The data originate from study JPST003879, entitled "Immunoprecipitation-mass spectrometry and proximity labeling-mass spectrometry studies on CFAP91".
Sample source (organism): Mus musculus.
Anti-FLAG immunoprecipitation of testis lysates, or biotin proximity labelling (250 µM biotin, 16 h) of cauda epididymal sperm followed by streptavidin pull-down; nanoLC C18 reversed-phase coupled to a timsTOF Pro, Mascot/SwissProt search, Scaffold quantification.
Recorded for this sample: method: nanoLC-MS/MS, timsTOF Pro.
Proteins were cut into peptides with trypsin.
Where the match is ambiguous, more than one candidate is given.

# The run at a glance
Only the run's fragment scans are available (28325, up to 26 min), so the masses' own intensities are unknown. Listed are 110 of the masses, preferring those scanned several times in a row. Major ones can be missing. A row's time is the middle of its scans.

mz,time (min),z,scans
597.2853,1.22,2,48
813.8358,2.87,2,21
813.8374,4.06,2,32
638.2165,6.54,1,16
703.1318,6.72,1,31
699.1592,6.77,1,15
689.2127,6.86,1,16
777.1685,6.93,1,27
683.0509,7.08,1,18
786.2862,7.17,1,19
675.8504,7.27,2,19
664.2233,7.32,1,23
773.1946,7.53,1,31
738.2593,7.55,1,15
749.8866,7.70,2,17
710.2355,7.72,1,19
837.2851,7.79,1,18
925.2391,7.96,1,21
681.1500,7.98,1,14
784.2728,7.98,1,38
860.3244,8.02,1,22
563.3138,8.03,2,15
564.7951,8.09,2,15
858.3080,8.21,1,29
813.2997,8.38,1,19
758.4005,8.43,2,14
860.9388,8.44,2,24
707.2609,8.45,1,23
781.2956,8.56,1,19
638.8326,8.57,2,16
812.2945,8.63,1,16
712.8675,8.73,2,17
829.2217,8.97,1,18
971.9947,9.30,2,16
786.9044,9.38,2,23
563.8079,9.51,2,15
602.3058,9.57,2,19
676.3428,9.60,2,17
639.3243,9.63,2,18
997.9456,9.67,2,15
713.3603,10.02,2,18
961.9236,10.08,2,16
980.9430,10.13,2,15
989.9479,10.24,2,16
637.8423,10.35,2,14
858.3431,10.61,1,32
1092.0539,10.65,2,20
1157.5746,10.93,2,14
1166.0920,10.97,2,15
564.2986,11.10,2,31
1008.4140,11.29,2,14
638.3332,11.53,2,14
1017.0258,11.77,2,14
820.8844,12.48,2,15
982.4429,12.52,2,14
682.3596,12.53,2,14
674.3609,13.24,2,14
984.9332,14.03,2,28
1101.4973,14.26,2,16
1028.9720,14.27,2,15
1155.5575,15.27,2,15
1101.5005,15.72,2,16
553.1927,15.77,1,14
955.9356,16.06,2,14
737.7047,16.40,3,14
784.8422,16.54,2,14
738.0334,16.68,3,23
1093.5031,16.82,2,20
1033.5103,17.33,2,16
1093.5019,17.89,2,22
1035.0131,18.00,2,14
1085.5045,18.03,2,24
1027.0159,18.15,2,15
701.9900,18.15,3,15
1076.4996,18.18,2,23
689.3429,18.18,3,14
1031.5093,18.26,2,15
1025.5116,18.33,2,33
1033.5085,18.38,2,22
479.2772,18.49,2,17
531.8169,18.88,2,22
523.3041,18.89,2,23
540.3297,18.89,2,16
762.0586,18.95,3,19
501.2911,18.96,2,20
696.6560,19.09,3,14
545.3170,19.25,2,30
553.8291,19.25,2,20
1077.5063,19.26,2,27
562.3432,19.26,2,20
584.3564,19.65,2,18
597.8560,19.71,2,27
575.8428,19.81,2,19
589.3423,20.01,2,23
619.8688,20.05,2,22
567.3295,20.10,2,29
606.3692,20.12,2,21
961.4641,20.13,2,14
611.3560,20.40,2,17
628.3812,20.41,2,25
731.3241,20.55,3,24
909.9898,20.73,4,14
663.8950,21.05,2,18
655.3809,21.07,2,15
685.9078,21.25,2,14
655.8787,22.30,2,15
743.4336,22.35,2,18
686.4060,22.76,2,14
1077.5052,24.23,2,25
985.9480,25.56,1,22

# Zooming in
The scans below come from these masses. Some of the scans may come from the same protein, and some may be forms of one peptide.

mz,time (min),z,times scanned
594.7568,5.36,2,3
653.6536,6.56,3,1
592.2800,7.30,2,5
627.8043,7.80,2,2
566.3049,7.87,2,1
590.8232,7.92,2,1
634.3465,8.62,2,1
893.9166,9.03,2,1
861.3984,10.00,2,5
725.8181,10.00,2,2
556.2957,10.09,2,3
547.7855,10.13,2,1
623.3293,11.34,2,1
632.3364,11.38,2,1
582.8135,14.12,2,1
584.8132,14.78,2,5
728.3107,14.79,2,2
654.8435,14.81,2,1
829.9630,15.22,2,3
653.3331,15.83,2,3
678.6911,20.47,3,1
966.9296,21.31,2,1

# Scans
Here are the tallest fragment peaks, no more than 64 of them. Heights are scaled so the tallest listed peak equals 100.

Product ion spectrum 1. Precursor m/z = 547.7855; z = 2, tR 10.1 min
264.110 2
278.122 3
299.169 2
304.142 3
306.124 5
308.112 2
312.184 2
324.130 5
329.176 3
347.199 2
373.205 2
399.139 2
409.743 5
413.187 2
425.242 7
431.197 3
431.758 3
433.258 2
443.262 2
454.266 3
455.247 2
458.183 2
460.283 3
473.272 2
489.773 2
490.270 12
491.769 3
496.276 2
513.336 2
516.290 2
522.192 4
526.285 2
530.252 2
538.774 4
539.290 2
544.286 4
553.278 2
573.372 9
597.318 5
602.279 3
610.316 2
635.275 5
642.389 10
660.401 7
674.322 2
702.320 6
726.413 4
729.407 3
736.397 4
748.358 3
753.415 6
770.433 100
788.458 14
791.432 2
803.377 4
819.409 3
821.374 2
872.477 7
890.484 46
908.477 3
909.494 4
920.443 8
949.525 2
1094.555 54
Putative peptide: DAHQ[Ammonia-loss]SLLATR
ID confidence: favoured, 75%
Fragment matches: 306.124 = b3-H2O, 324.130 = b3, 347.199 = y3, 443.262 = y4-NH3, 460.283 = y4, 490.270 = y9²⁺, 522.192 = b5, 538.774 = parent-H2O²⁺, 573.372 = y5, 635.275 = b6, 642.389 = y6-H2O, 660.401 = y6, 748.358 = b7, 753.415 = y7-H2O, 819.409 = b8, 890.484 = y8-H2O, 908.477 = y8, 920.443 = b9, 1094.555 = parent

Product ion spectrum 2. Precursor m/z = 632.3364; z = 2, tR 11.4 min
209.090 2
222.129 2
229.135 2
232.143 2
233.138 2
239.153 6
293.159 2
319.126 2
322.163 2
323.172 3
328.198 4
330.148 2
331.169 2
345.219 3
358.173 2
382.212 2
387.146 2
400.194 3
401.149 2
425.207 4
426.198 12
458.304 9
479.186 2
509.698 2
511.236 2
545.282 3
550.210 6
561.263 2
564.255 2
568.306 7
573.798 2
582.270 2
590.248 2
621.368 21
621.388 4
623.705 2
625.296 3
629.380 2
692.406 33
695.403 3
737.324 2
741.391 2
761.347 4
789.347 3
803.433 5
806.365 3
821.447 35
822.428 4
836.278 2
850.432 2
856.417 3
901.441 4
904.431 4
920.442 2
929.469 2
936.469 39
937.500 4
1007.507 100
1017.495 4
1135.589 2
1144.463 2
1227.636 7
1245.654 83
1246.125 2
Putative peptide: QKADEAYLIGR
ID confidence: secure, 99%
Fragment matches: 232.143 = y2, 239.153 = b2-H2O, 328.198 = b3, 345.219 = y3, 387.146 = internal ADEA, 425.207 = b4-H2O, 426.198 = b4-NH3, 458.304 = y4, 545.282 = b10²⁺, 568.306 = y10²⁺, 621.368 = y5, 625.296 = b6-H2O, 692.406 = y6, 789.347 = b7-NH3, 803.433 = y7-H2O, 806.365 = b7, 821.447 = y7, 901.441 = b8-H2O, 936.469 = y8, 1007.507 = y9, 1135.589 = y10

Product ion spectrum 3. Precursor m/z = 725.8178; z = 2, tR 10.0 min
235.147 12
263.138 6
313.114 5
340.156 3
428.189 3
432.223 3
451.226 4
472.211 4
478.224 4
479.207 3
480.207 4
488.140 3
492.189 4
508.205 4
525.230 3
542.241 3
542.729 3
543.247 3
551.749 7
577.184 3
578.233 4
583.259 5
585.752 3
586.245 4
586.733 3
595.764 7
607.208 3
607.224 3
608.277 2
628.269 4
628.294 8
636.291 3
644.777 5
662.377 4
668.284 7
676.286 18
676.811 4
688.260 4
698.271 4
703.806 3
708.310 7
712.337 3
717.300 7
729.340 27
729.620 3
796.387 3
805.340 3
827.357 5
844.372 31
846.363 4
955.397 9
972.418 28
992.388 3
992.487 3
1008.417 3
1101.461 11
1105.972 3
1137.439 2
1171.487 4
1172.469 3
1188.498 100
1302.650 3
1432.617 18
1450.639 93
Putative peptide: VYSEQDTGQMHR
ID confidence: secure, 99%
Fragment matches: 235.147 = a2, 263.138 = b2, 479.207 = b4, 542.241 = y9-H2O²⁺, 542.729 = y9-NH3²⁺, 585.752 = y10-H2O²⁺, 586.245 = y10-NH3²⁺, 628.294 = y5, 676.286 = y11²⁺, 717.300 = parent-NH3²⁺, 729.340 = y6, 805.340 = b7-H2O, 827.357 = y7-NH3, 844.372 = y7, 955.397 = y8-NH3, 972.418 = y8, 1008.417 = b9, 1101.461 = y9, 1171.487 = y10-NH3, 1188.498 = y10

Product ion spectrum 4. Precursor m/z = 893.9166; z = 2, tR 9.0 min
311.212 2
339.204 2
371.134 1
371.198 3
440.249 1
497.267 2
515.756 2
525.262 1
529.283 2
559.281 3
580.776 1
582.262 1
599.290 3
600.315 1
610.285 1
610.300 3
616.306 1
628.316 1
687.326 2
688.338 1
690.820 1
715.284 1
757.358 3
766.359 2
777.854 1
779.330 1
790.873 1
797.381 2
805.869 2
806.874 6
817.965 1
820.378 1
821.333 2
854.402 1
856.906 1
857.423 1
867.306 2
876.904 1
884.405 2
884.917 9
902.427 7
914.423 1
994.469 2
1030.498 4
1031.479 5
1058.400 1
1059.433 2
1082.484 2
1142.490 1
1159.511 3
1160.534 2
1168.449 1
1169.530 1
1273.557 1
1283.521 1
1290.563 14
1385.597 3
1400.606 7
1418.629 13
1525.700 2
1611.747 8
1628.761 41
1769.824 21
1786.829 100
Putative peptide: GTPIQMEQSQQSTHSK
ID confidence: secure, 99%
Fragment matches: 371.198 = y3, 440.249 = internal TPIQ, 497.267 = b5, 515.756 = y9²⁺, 559.281 = y5, 600.315 = a6, 610.300 = b6-H2O, 628.316 = b6, 757.358 = b7, 766.359 = y13²⁺, 797.381 = y7-H2O, 805.869 = y14-H2O²⁺, 856.906 = y15-NH3²⁺, 884.405 = y8-H2O, 884.917 = parent-H2O²⁺, 902.427 = y8, 1030.498 = y9, 1082.484 = b10-H2O, 1142.490 = y10-NH3, 1159.511 = y10, 1273.557 = y11-NH3, 1290.563 = y11, 1400.606 = y12-H2O, 1418.629 = y12, 1611.747 = y14-NH3, 1628.761 = y14, 1786.829 = parent

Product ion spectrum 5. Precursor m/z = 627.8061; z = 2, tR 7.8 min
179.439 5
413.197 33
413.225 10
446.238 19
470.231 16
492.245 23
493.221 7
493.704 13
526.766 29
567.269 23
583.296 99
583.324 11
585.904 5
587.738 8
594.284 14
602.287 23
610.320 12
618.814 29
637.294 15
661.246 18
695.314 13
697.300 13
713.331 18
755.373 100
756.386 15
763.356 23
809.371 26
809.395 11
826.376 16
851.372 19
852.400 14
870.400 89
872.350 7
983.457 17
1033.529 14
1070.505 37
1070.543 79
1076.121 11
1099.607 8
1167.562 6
Putative peptide: SPSIDTAHSPSR
ID confidence: secure, 99%
Fragment matches: 413.197 = internal PSID, 446.238 = y4, 492.245 = y9²⁺, 583.296 = y5, 637.294 = y6-NH3, 755.373 = y7, 809.371 = b8, 852.400 = y8-H2O, 870.400 = y8, 1070.505 = y10, 1167.562 = y11

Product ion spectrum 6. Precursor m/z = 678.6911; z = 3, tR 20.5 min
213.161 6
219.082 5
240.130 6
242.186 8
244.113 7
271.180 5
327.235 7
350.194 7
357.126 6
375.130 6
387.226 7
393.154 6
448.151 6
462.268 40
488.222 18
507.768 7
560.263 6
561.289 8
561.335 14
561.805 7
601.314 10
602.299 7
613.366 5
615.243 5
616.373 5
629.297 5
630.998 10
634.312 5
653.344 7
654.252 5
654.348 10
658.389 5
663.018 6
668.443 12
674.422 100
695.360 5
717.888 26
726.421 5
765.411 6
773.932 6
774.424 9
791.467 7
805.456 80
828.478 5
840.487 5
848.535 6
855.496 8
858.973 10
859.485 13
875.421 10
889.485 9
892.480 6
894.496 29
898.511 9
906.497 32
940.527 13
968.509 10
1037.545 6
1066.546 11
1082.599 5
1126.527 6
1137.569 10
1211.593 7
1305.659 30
Putative peptide: DMAGLLKPAAC[Carbamidomethyl]TMLVSSLR
ID confidence: secure, 99%
Fragment matches: 213.161 = internal LV, 219.082 = a2, 242.186 = internal LK, 271.180 = y2-NH3, 357.126 = b4-H2O, 375.130 = b4, 387.226 = internal LVSS, 462.268 = y4, 488.222 = b5, 561.335 = y5, 653.344 = y12²⁺, 674.422 = y6, 765.411 = y14-NH3²⁺, 773.932 = y14²⁺, 805.456 = y7, 858.973 = y16²⁺, 889.485 = y8-NH3, 894.496 = y17²⁺, 906.497 = y8, 940.527 = a10, 968.509 = b10, 1066.546 = y9, 1137.569 = y10, 1211.593 = b12-H2O, 1305.659 = y12

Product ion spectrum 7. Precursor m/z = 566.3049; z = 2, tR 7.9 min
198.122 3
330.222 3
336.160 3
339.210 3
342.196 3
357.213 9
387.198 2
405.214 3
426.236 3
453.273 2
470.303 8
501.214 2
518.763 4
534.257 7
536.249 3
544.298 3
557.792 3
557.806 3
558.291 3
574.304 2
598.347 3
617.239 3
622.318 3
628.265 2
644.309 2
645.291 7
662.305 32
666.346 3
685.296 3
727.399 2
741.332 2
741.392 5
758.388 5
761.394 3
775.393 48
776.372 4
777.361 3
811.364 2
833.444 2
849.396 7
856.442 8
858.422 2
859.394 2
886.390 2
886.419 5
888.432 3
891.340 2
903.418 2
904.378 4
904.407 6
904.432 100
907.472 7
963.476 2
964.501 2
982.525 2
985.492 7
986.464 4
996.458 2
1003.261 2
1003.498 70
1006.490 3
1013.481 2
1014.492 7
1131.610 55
Putative peptide: KVELQEETR
ID confidence: secure, 99%
Fragment matches: 357.213 = b3, 387.198 = y3-H2O, 405.214 = y3, 453.273 = b4-NH3, 470.303 = b4, 534.257 = y4, 557.792 = parent-NH3²⁺, 558.291 = parent-NH3²⁺+i, 598.347 = b5, 644.309 = y5-H2O, 645.291 = y5-NH3, 662.305 = y5, 727.399 = b6, 775.393 = y6, 856.442 = b7, 886.419 = y7-H2O, 904.432 = y7, 985.492 = y8-H2O, 986.464 = y8-NH3, 1003.498 = y8

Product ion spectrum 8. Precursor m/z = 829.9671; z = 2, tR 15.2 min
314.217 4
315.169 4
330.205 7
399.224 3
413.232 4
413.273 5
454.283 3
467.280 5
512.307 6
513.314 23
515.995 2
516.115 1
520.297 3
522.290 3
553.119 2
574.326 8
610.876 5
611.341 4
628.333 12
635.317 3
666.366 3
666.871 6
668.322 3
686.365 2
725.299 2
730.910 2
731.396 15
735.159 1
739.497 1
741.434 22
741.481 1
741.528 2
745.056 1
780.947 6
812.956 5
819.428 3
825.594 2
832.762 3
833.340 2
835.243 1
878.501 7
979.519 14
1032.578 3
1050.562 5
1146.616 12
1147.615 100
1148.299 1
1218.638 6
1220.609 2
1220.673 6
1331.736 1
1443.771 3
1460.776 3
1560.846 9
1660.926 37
Putative peptide: VVEIAPATHLDPQLR
ID confidence: secure, 99%
Fragment matches: 512.307 = b5, 513.314 = y4, 574.326 = y10²⁺, 628.333 = y5, 635.317 = internal PATHLD, 666.366 = y12²⁺, 686.365 = b13²⁺, 730.910 = y13²⁺, 741.434 = y6, 878.501 = y7, 979.519 = y8, 1032.578 = y9-H2O, 1050.562 = y9, 1146.616 = b11, 1147.615 = y10, 1218.638 = y11, 1331.736 = y12, 1443.771 = y13-NH3, 1460.776 = y13

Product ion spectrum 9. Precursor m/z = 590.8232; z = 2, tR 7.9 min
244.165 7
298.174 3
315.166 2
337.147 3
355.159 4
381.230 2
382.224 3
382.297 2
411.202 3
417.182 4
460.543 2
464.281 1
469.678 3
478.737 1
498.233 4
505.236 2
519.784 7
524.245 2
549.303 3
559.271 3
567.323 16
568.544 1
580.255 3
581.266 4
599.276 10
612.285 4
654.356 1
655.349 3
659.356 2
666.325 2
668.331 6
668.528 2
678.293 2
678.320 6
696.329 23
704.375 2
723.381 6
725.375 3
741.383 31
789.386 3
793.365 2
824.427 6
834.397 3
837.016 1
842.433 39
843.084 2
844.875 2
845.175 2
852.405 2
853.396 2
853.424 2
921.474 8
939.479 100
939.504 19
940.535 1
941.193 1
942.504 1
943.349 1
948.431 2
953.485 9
Putative peptide: AAVPTSSSVHPK
ID confidence: secure, 99%
Fragment matches: 244.165 = y2, 298.174 = internal VPT, 381.230 = y3, 519.784 = y10²⁺, 559.271 = internal PTSSSV, 567.323 = y5, 654.356 = y6, 723.381 = y7-H2O, 741.383 = y7, 824.427 = y8-H2O, 842.433 = y8, 921.474 = y9-H2O, 939.479 = y9

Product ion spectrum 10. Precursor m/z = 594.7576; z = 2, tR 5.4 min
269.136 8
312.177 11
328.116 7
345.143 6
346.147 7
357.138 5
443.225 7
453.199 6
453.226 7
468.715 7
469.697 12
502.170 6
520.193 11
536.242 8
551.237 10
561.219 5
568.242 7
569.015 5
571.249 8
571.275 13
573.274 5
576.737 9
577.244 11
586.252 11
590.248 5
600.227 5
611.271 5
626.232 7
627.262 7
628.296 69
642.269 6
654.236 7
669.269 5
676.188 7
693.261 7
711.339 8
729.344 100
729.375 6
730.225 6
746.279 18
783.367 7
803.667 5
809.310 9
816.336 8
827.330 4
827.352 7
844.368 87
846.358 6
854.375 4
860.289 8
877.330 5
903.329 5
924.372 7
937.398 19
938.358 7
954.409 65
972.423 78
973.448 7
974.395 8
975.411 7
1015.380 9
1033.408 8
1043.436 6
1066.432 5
Compared with scan 3, this peptide measures about 262.12 Da lighter. Shared peaks include that scan's y5, y6, y7 and y8.
Putative peptide: SEQDTGQMHR
ID confidence: secure, 99%
Fragment matches: 312.177 = y2, 328.116 = b3-NH3, 345.143 = b3, 443.225 = y3, 551.237 = y9²⁺, 561.219 = b5, 571.275 = y4, 586.252 = parent-NH3²⁺, 600.227 = b6-H2O, 611.271 = y5-NH3, 628.296 = y5, 711.339 = y6-H2O, 729.344 = y6, 827.352 = y7-NH3, 844.368 = y7, 877.330 = b8, 954.409 = y8-H2O, 972.423 = y8

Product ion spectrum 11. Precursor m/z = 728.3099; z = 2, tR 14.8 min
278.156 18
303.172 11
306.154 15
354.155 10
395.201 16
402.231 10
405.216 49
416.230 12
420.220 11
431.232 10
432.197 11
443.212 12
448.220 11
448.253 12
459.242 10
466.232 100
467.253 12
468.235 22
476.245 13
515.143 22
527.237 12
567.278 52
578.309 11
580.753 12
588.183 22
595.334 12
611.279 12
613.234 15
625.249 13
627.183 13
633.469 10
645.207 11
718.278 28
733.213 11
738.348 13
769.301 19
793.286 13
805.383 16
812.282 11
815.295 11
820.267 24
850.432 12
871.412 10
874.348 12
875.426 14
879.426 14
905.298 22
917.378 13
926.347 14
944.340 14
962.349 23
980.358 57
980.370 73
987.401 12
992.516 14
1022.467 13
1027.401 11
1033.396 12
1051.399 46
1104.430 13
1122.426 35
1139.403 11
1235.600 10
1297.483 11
Putative peptide: GLYAAFDC[Trioxidation]TATM[Oxidation]K
ID confidence: probable, 90%
Fragment matches: 395.201 = y3, 405.216 = b4, 448.220 = y4-H2O, 448.253 = a5, 466.232 = y4, 476.245 = b5, 515.143 = internal FDC[Trioxidation]T, 567.278 = y5, 718.278 = y6, 738.348 = b7, 769.301 = y7-CH4SO, 815.295 = y7-H2O, 962.349 = y8-H2O, 980.370 = y8, 1033.396 = y9-H2O, 1051.399 = y9, 1104.430 = y10-H2O, 1122.426 = y10

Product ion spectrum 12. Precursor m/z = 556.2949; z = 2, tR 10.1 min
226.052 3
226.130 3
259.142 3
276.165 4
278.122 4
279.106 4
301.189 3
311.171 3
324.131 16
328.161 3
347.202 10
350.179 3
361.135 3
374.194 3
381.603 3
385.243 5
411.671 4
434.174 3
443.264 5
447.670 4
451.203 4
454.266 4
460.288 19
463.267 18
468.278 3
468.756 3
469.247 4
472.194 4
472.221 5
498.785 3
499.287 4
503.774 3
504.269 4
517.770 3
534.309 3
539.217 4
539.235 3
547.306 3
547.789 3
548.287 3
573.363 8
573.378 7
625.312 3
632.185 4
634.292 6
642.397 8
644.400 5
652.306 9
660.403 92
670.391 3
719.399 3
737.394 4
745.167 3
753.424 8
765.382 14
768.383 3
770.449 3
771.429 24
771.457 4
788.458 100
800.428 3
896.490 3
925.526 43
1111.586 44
Putative peptide: DAHQSLLATR
ID confidence: secure, 99%
Fragment matches: 259.142 = y2-NH3, 276.165 = y2, 324.131 = b3, 347.202 = y3, 374.194 = b7-H2O²⁺, 385.243 = internal SLLA, 434.174 = b4-H2O, 443.264 = y4-NH3, 454.266 = y8-H2O²⁺, 460.288 = y4, 463.267 = y8²⁺, 469.247 = b9²⁺, 498.785 = y9²⁺, 539.217 = b5, 547.789 = parent-NH3²⁺, 548.287 = parent-NH3²⁺+i, 573.378 = y5, 634.292 = b6-H2O, 642.397 = y6-H2O, 652.306 = b6, 660.403 = y6, 737.394 = a7, 765.382 = b7, 770.449 = y7-H2O, 771.429 = y7-NH3, 788.458 = y7, 925.526 = y8, 1111.586 = parent

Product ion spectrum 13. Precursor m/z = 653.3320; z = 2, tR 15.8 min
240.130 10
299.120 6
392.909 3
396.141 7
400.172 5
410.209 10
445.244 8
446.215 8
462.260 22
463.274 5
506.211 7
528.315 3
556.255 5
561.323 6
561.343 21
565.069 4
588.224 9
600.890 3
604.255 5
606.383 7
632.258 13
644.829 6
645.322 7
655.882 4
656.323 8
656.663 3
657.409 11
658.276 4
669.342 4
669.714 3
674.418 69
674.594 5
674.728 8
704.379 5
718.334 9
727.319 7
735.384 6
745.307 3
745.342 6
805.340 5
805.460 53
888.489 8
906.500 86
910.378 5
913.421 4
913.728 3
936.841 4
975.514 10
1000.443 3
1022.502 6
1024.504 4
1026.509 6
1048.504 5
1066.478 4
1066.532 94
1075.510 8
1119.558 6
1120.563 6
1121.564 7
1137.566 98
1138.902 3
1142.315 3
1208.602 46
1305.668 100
Relative to scan 6, this peptide measures about 728.40 Da lighter. The peaks in common include that scan's y4, y5, y6, y7, y8, y9 and y10.
Putative peptide: PAAC[Carbamidomethyl]TMLVSSLR
ID confidence: secure, 99%
Fragment matches: 240.130 = b3, 400.172 = b4, 445.244 = y4-NH3, 462.260 = y4, 506.211 = internal C[Carbamidomethyl]TML, 561.343 = y5, 604.255 = a6, 632.258 = b6, 644.829 = parent-NH3²⁺, 674.418 = y6, 727.319 = b7-H2O, 745.342 = b7, 805.460 = y7, 888.489 = y8-H2O, 906.500 = y8, 913.421 = b9-H2O, 1000.443 = b10-H2O, 1066.532 = y9, 1119.558 = y10-H2O, 1120.563 = y10-NH3, 1121.564 = y10-NH3+i, 1137.566 = y10, 1208.602 = y11, 1305.668 = parent

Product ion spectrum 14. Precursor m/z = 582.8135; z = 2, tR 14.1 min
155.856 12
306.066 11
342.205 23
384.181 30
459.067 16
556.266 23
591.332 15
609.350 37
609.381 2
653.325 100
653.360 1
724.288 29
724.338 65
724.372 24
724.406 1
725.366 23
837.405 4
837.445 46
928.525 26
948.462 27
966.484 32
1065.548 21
Relative to scan 8, the neutral mass is about 494.31 Da lighter. Moved by the same mass: scan 8's y9 to 556.266 (y5 here), y12 to 837.445 (y8 here), y13 to 966.484 (y9 here).
Putative peptide: VVEIAPATHLD
ID confidence: secure, 99%
Fragment matches: 384.181 = y3, 556.266 = y5, 609.350 = b6, 653.325 = y6, 724.372 = y7, 837.445 = y8, 948.462 = y9-H2O, 966.484 = y9, 1065.548 = y10

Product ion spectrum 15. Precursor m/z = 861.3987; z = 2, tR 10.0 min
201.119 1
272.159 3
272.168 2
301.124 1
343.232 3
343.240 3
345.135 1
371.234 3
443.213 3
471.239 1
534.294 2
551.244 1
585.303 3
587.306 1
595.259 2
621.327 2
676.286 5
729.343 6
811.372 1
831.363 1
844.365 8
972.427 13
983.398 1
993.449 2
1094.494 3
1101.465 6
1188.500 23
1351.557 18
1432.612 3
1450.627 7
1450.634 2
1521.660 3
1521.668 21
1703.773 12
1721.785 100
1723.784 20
Compared with scan 3, this peptide measures about 271.16 Da heavier. Recurring here: scan 3's y6, y7, y8, y9, y10 and y11²⁺. Shifted by that mass: that scan's b2 to 534.294 (b5 here).
Putative peptide: TVAVYSEQDTGQMHR
ID confidence: secure, 99%
Fragment matches: 201.119 = b2, 272.159 = b3, 343.232 = a4, 371.234 = b4, 443.213 = y3, 534.294 = b5, 551.244 = y9²⁺, 621.327 = b6, 676.286 = y11²⁺, 729.343 = y6, 844.365 = y7, 972.427 = y8, 993.449 = b9, 1094.494 = b10, 1101.465 = y9, 1188.500 = y10, 1351.557 = y11, 1432.612 = y12-H2O, 1450.634 = y12, 1521.668 = y13, 1721.785 = parent

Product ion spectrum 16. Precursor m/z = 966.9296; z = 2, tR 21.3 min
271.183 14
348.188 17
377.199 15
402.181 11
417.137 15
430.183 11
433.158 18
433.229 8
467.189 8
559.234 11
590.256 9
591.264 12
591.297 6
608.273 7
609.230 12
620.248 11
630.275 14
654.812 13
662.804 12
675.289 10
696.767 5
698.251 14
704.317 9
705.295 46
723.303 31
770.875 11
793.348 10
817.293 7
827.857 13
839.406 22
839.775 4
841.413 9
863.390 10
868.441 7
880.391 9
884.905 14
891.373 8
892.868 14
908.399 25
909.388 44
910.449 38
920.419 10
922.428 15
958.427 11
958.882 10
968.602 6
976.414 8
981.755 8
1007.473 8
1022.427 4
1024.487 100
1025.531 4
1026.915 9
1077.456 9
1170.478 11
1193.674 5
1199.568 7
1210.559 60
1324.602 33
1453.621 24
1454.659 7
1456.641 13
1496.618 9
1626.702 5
Putative peptide: LFSMEN[Deamidated]WGGATFDVAMR
ID confidence: uncertain, 55%
Runners-up: LFSMENWGGATFDVAMR isolated at M+1 (uncertain, 40%)
Fragment matches, assuming the first: 348.188 = b3, 377.199 = y3, 590.256 = b5-H2O, 591.297 = y5, 608.273 = b5, 705.295 = b6-H2O, 723.303 = b6, 793.348 = y14²⁺, 827.857 = y15-H2O²⁺, 839.406 = y7, 891.373 = b7-H2O, 909.388 = b7, 910.449 = y8, 958.427 = parent-NH3²⁺, 1007.473 = y10-NH3, 1024.487 = y10, 1210.559 = y11, 1454.659 = y13

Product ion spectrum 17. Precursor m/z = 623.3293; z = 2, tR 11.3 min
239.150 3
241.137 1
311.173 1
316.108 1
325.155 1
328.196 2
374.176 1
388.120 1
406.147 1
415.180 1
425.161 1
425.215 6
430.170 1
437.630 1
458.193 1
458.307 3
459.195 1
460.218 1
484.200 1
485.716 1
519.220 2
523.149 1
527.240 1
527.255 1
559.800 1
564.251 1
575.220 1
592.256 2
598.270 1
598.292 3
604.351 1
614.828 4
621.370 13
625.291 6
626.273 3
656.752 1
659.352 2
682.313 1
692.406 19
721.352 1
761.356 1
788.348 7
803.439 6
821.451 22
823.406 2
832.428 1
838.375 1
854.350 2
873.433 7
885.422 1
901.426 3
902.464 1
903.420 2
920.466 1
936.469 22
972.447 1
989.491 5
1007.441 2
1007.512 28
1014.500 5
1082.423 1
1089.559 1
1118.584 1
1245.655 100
Putative peptide: no confident match

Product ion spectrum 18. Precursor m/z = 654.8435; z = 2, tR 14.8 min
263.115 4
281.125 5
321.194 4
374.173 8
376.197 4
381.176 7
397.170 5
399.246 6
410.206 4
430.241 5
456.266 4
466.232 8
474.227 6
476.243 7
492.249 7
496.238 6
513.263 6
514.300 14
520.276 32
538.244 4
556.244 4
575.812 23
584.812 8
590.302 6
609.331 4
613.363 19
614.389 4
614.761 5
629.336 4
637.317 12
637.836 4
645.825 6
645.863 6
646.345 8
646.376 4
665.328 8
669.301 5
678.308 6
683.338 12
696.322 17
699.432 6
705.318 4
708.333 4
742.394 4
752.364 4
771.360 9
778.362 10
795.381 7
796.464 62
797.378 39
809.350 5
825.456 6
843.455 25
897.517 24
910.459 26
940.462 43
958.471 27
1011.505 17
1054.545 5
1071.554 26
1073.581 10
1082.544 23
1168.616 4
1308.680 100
Putative peptide: GT[Dehydrated]PLDTEVPLER
ID confidence: probable, 85%
Fragment matches: 466.232 = b5, 514.300 = y4, 575.812 = y10-H2O²⁺, 584.812 = y10²⁺, 613.363 = y5, 678.308 = b7-H2O, 696.322 = b7, 795.381 = b8, 825.456 = y7-H2O, 843.455 = y7, 940.462 = y8-H2O, 958.471 = y8, 1054.545 = y9-NH3, 1071.554 = y9, 1168.616 = y10, 1308.680 = parent

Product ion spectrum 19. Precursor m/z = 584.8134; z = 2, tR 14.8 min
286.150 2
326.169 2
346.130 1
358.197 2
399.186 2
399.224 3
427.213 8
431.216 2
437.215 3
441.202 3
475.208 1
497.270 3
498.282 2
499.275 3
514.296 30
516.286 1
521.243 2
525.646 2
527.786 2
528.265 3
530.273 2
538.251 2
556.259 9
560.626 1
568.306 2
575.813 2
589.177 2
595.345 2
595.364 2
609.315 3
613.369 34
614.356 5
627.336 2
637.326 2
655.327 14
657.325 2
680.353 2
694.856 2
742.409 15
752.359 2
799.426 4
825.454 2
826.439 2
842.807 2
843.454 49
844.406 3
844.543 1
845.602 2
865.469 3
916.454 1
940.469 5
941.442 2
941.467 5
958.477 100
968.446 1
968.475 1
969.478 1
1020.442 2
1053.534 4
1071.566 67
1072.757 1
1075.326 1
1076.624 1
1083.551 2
Relative to scan 18, the neutral mass is about 140.06 Da lighter. Shared peaks include that scan's y4, y5, y7, y8 and y9. Shifted by that mass: scan 18's b5 to 326.169 (b3 here), b7 to 556.259 (b5 here), b8 to 655.327 (b6 here).
Putative peptide: PLDTEVPLER
ID confidence: secure, 99%
Fragment matches: 286.150 = y2-H2O, 326.169 = b3, 399.224 = a4, 427.213 = b4, 497.270 = y4-NH3, 514.296 = y4, 528.265 = a5, 538.251 = b5-H2O, 556.259 = b5, 575.813 = parent-H2O²⁺, 613.369 = y5, 627.336 = a6, 637.326 = b6-H2O, 655.327 = b6, 742.409 = y6, 825.454 = y7-H2O, 826.439 = y7-NH3, 843.454 = y7, 865.469 = b8, 940.469 = y8-H2O, 941.467 = y8-NH3, 958.477 = y8, 1071.566 = y9

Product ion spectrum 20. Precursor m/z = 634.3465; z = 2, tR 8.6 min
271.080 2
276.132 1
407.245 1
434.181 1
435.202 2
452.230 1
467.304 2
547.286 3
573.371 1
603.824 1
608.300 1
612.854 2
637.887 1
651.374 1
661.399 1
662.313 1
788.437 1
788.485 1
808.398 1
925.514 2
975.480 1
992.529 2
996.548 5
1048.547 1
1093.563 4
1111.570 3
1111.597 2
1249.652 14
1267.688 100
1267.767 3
Against scan 12, this peptide measures about 156.10 Da heavier. Recurring here: scan 12's y5 and y8. Moved by the same mass, divided by the ion's charge: scan 12's b6 to 808.398 (b7 here), b9²⁺ to 547.286 (b10²⁺ here).
Putative peptide: RDAHQSLLATR
ID confidence: probable, 90%
Fragment matches: 547.286 = b10²⁺, 573.371 = y5, 808.398 = b7, 925.514 = y8, 975.480 = b9-NH3, 992.529 = b9, 996.548 = y9, 1093.563 = b10, 1111.597 = y10

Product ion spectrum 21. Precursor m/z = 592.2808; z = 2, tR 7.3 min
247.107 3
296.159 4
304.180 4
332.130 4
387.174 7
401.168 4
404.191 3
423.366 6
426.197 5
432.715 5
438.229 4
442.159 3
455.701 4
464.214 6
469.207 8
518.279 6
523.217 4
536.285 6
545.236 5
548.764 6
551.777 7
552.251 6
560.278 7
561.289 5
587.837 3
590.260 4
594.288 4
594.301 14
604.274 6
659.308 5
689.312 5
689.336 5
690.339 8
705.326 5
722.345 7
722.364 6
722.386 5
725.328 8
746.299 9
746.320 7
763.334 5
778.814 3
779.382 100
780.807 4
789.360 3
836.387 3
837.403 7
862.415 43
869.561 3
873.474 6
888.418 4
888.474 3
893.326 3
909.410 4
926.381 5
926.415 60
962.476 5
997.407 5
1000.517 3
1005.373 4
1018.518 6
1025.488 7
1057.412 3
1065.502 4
Putative peptide: TGVM[Oxidation]GQYQQR
ID confidence: secure, 98%
Fragment matches: 387.174 = b4-H2O, 590.260 = b6, 594.301 = y4, 705.326 = y5-NH3, 722.364 = y5, 779.382 = y6, 862.415 = y7-CH4SO, 926.415 = y7, 1025.488 = y8

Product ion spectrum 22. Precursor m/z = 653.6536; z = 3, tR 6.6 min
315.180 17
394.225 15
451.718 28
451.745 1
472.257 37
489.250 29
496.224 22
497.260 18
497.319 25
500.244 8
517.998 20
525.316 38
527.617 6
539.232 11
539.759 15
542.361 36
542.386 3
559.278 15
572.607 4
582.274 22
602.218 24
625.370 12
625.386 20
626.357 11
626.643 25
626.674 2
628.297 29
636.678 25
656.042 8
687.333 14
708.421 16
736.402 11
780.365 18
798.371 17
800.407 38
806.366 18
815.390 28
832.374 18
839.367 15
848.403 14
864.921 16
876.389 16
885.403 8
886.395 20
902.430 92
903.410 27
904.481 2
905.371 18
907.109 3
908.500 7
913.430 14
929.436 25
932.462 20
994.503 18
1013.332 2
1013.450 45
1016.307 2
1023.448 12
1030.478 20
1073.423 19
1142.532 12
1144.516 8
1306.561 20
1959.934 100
Compared with scan 4, the neutral mass is about 172.12 Da heavier. The peaks in common include that scan's y5, y8 and y9.
Putative peptide: RGTPIQM[Oxidation]EQSQQSTHSK
ID confidence: secure, 99%
Fragment matches: 315.180 = b3, 394.225 = b4-H2O, 451.718 = y8²⁺, 472.257 = y4, 497.319 = a5, 525.316 = b5, 559.278 = y5, 628.297 = b11-NH3²⁺, 687.333 = y6, 736.402 = b7-CH4SO, 798.371 = y7-NH3, 800.407 = b7, 815.390 = y7, 885.403 = y8-NH3, 902.430 = y8, 929.436 = b8, 1013.450 = y9-NH3, 1030.478 = y9, 1306.561 = y11

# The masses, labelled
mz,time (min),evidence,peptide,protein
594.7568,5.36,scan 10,SEQDTGQMHR,Pc
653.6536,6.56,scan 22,RGTPIQM[Oxidation]EQSQQSTHSK,"Predicted gene, 50092 (A0A3Q4EGK1)"
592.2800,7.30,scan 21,TGVM[Oxidation]GQYQQR,"Predicted gene, 50092 (A0A3Q4EGK1)"
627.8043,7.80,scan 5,SPSIDTAHSPSR,"Predicted gene, 50092 (A0A3Q4EGK1)"
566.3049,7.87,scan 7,KVELQEETR,Rgs22
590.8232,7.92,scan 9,AAVPTSSSVHPK,"Predicted gene, 50092 (A0A3Q4EGK1)"
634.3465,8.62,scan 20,RDAHQSLLATR,Pc
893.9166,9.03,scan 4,GTPIQMEQSQQSTHSK,"Predicted gene, 50092 (A0A3Q4EGK1)"
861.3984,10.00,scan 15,TVAVYSEQDTGQMHR,Pc
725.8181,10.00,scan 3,VYSEQDTGQMHR,Pc
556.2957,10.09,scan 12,DAHQSLLATR,Pc
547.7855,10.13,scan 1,DAHQ[Ammonia-loss]SLLATR (uncertain),"Pc, if the peptide is right"
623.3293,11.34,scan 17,not assigned,-
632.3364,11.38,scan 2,QKADEAYLIGR,Pc
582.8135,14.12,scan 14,VVEIAPATHLD,Pc
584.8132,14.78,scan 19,PLDTEVPLER,Pc
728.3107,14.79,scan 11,GLYAAFDC[Trioxidation]TATM[Oxidation]K,Pc
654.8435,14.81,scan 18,GT[Dehydrated]PLDTEVPLER,Pc
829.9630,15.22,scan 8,VVEIAPATHLDPQLR,Pc
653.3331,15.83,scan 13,PAAC[Carbamidomethyl]TMLVSSLR,Pc
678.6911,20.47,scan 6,DMAGLLKPAAC[Carbamidomethyl]TMLVSSLR,Pc
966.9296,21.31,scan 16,LFSMEN[Deamidated]WGGATFDVAMR (uncertain),Pc

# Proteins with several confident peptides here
- Scans 2, 3, 6, 8, 10, 11, 12, 13, 14, 15, 16, 18, 19 and 20: 14 peptides of Pyruvate carboxylase, mitochondrial (Pc, Q05920). These scans cover residues 63-88, 274-288, 571-581, 601-617, 742-760, 819-830 and 843-855 of its 1178 residues. Scan 1 may belong here too.
- Scans 4, 5, 9, 21 and 22: 5 peptides of Predicted gene, 50092 (Gm50092, A0A3Q4EGK1). These scans cover residues 68-79, 136-145, 365-381 and 448-459 of its 575 residues.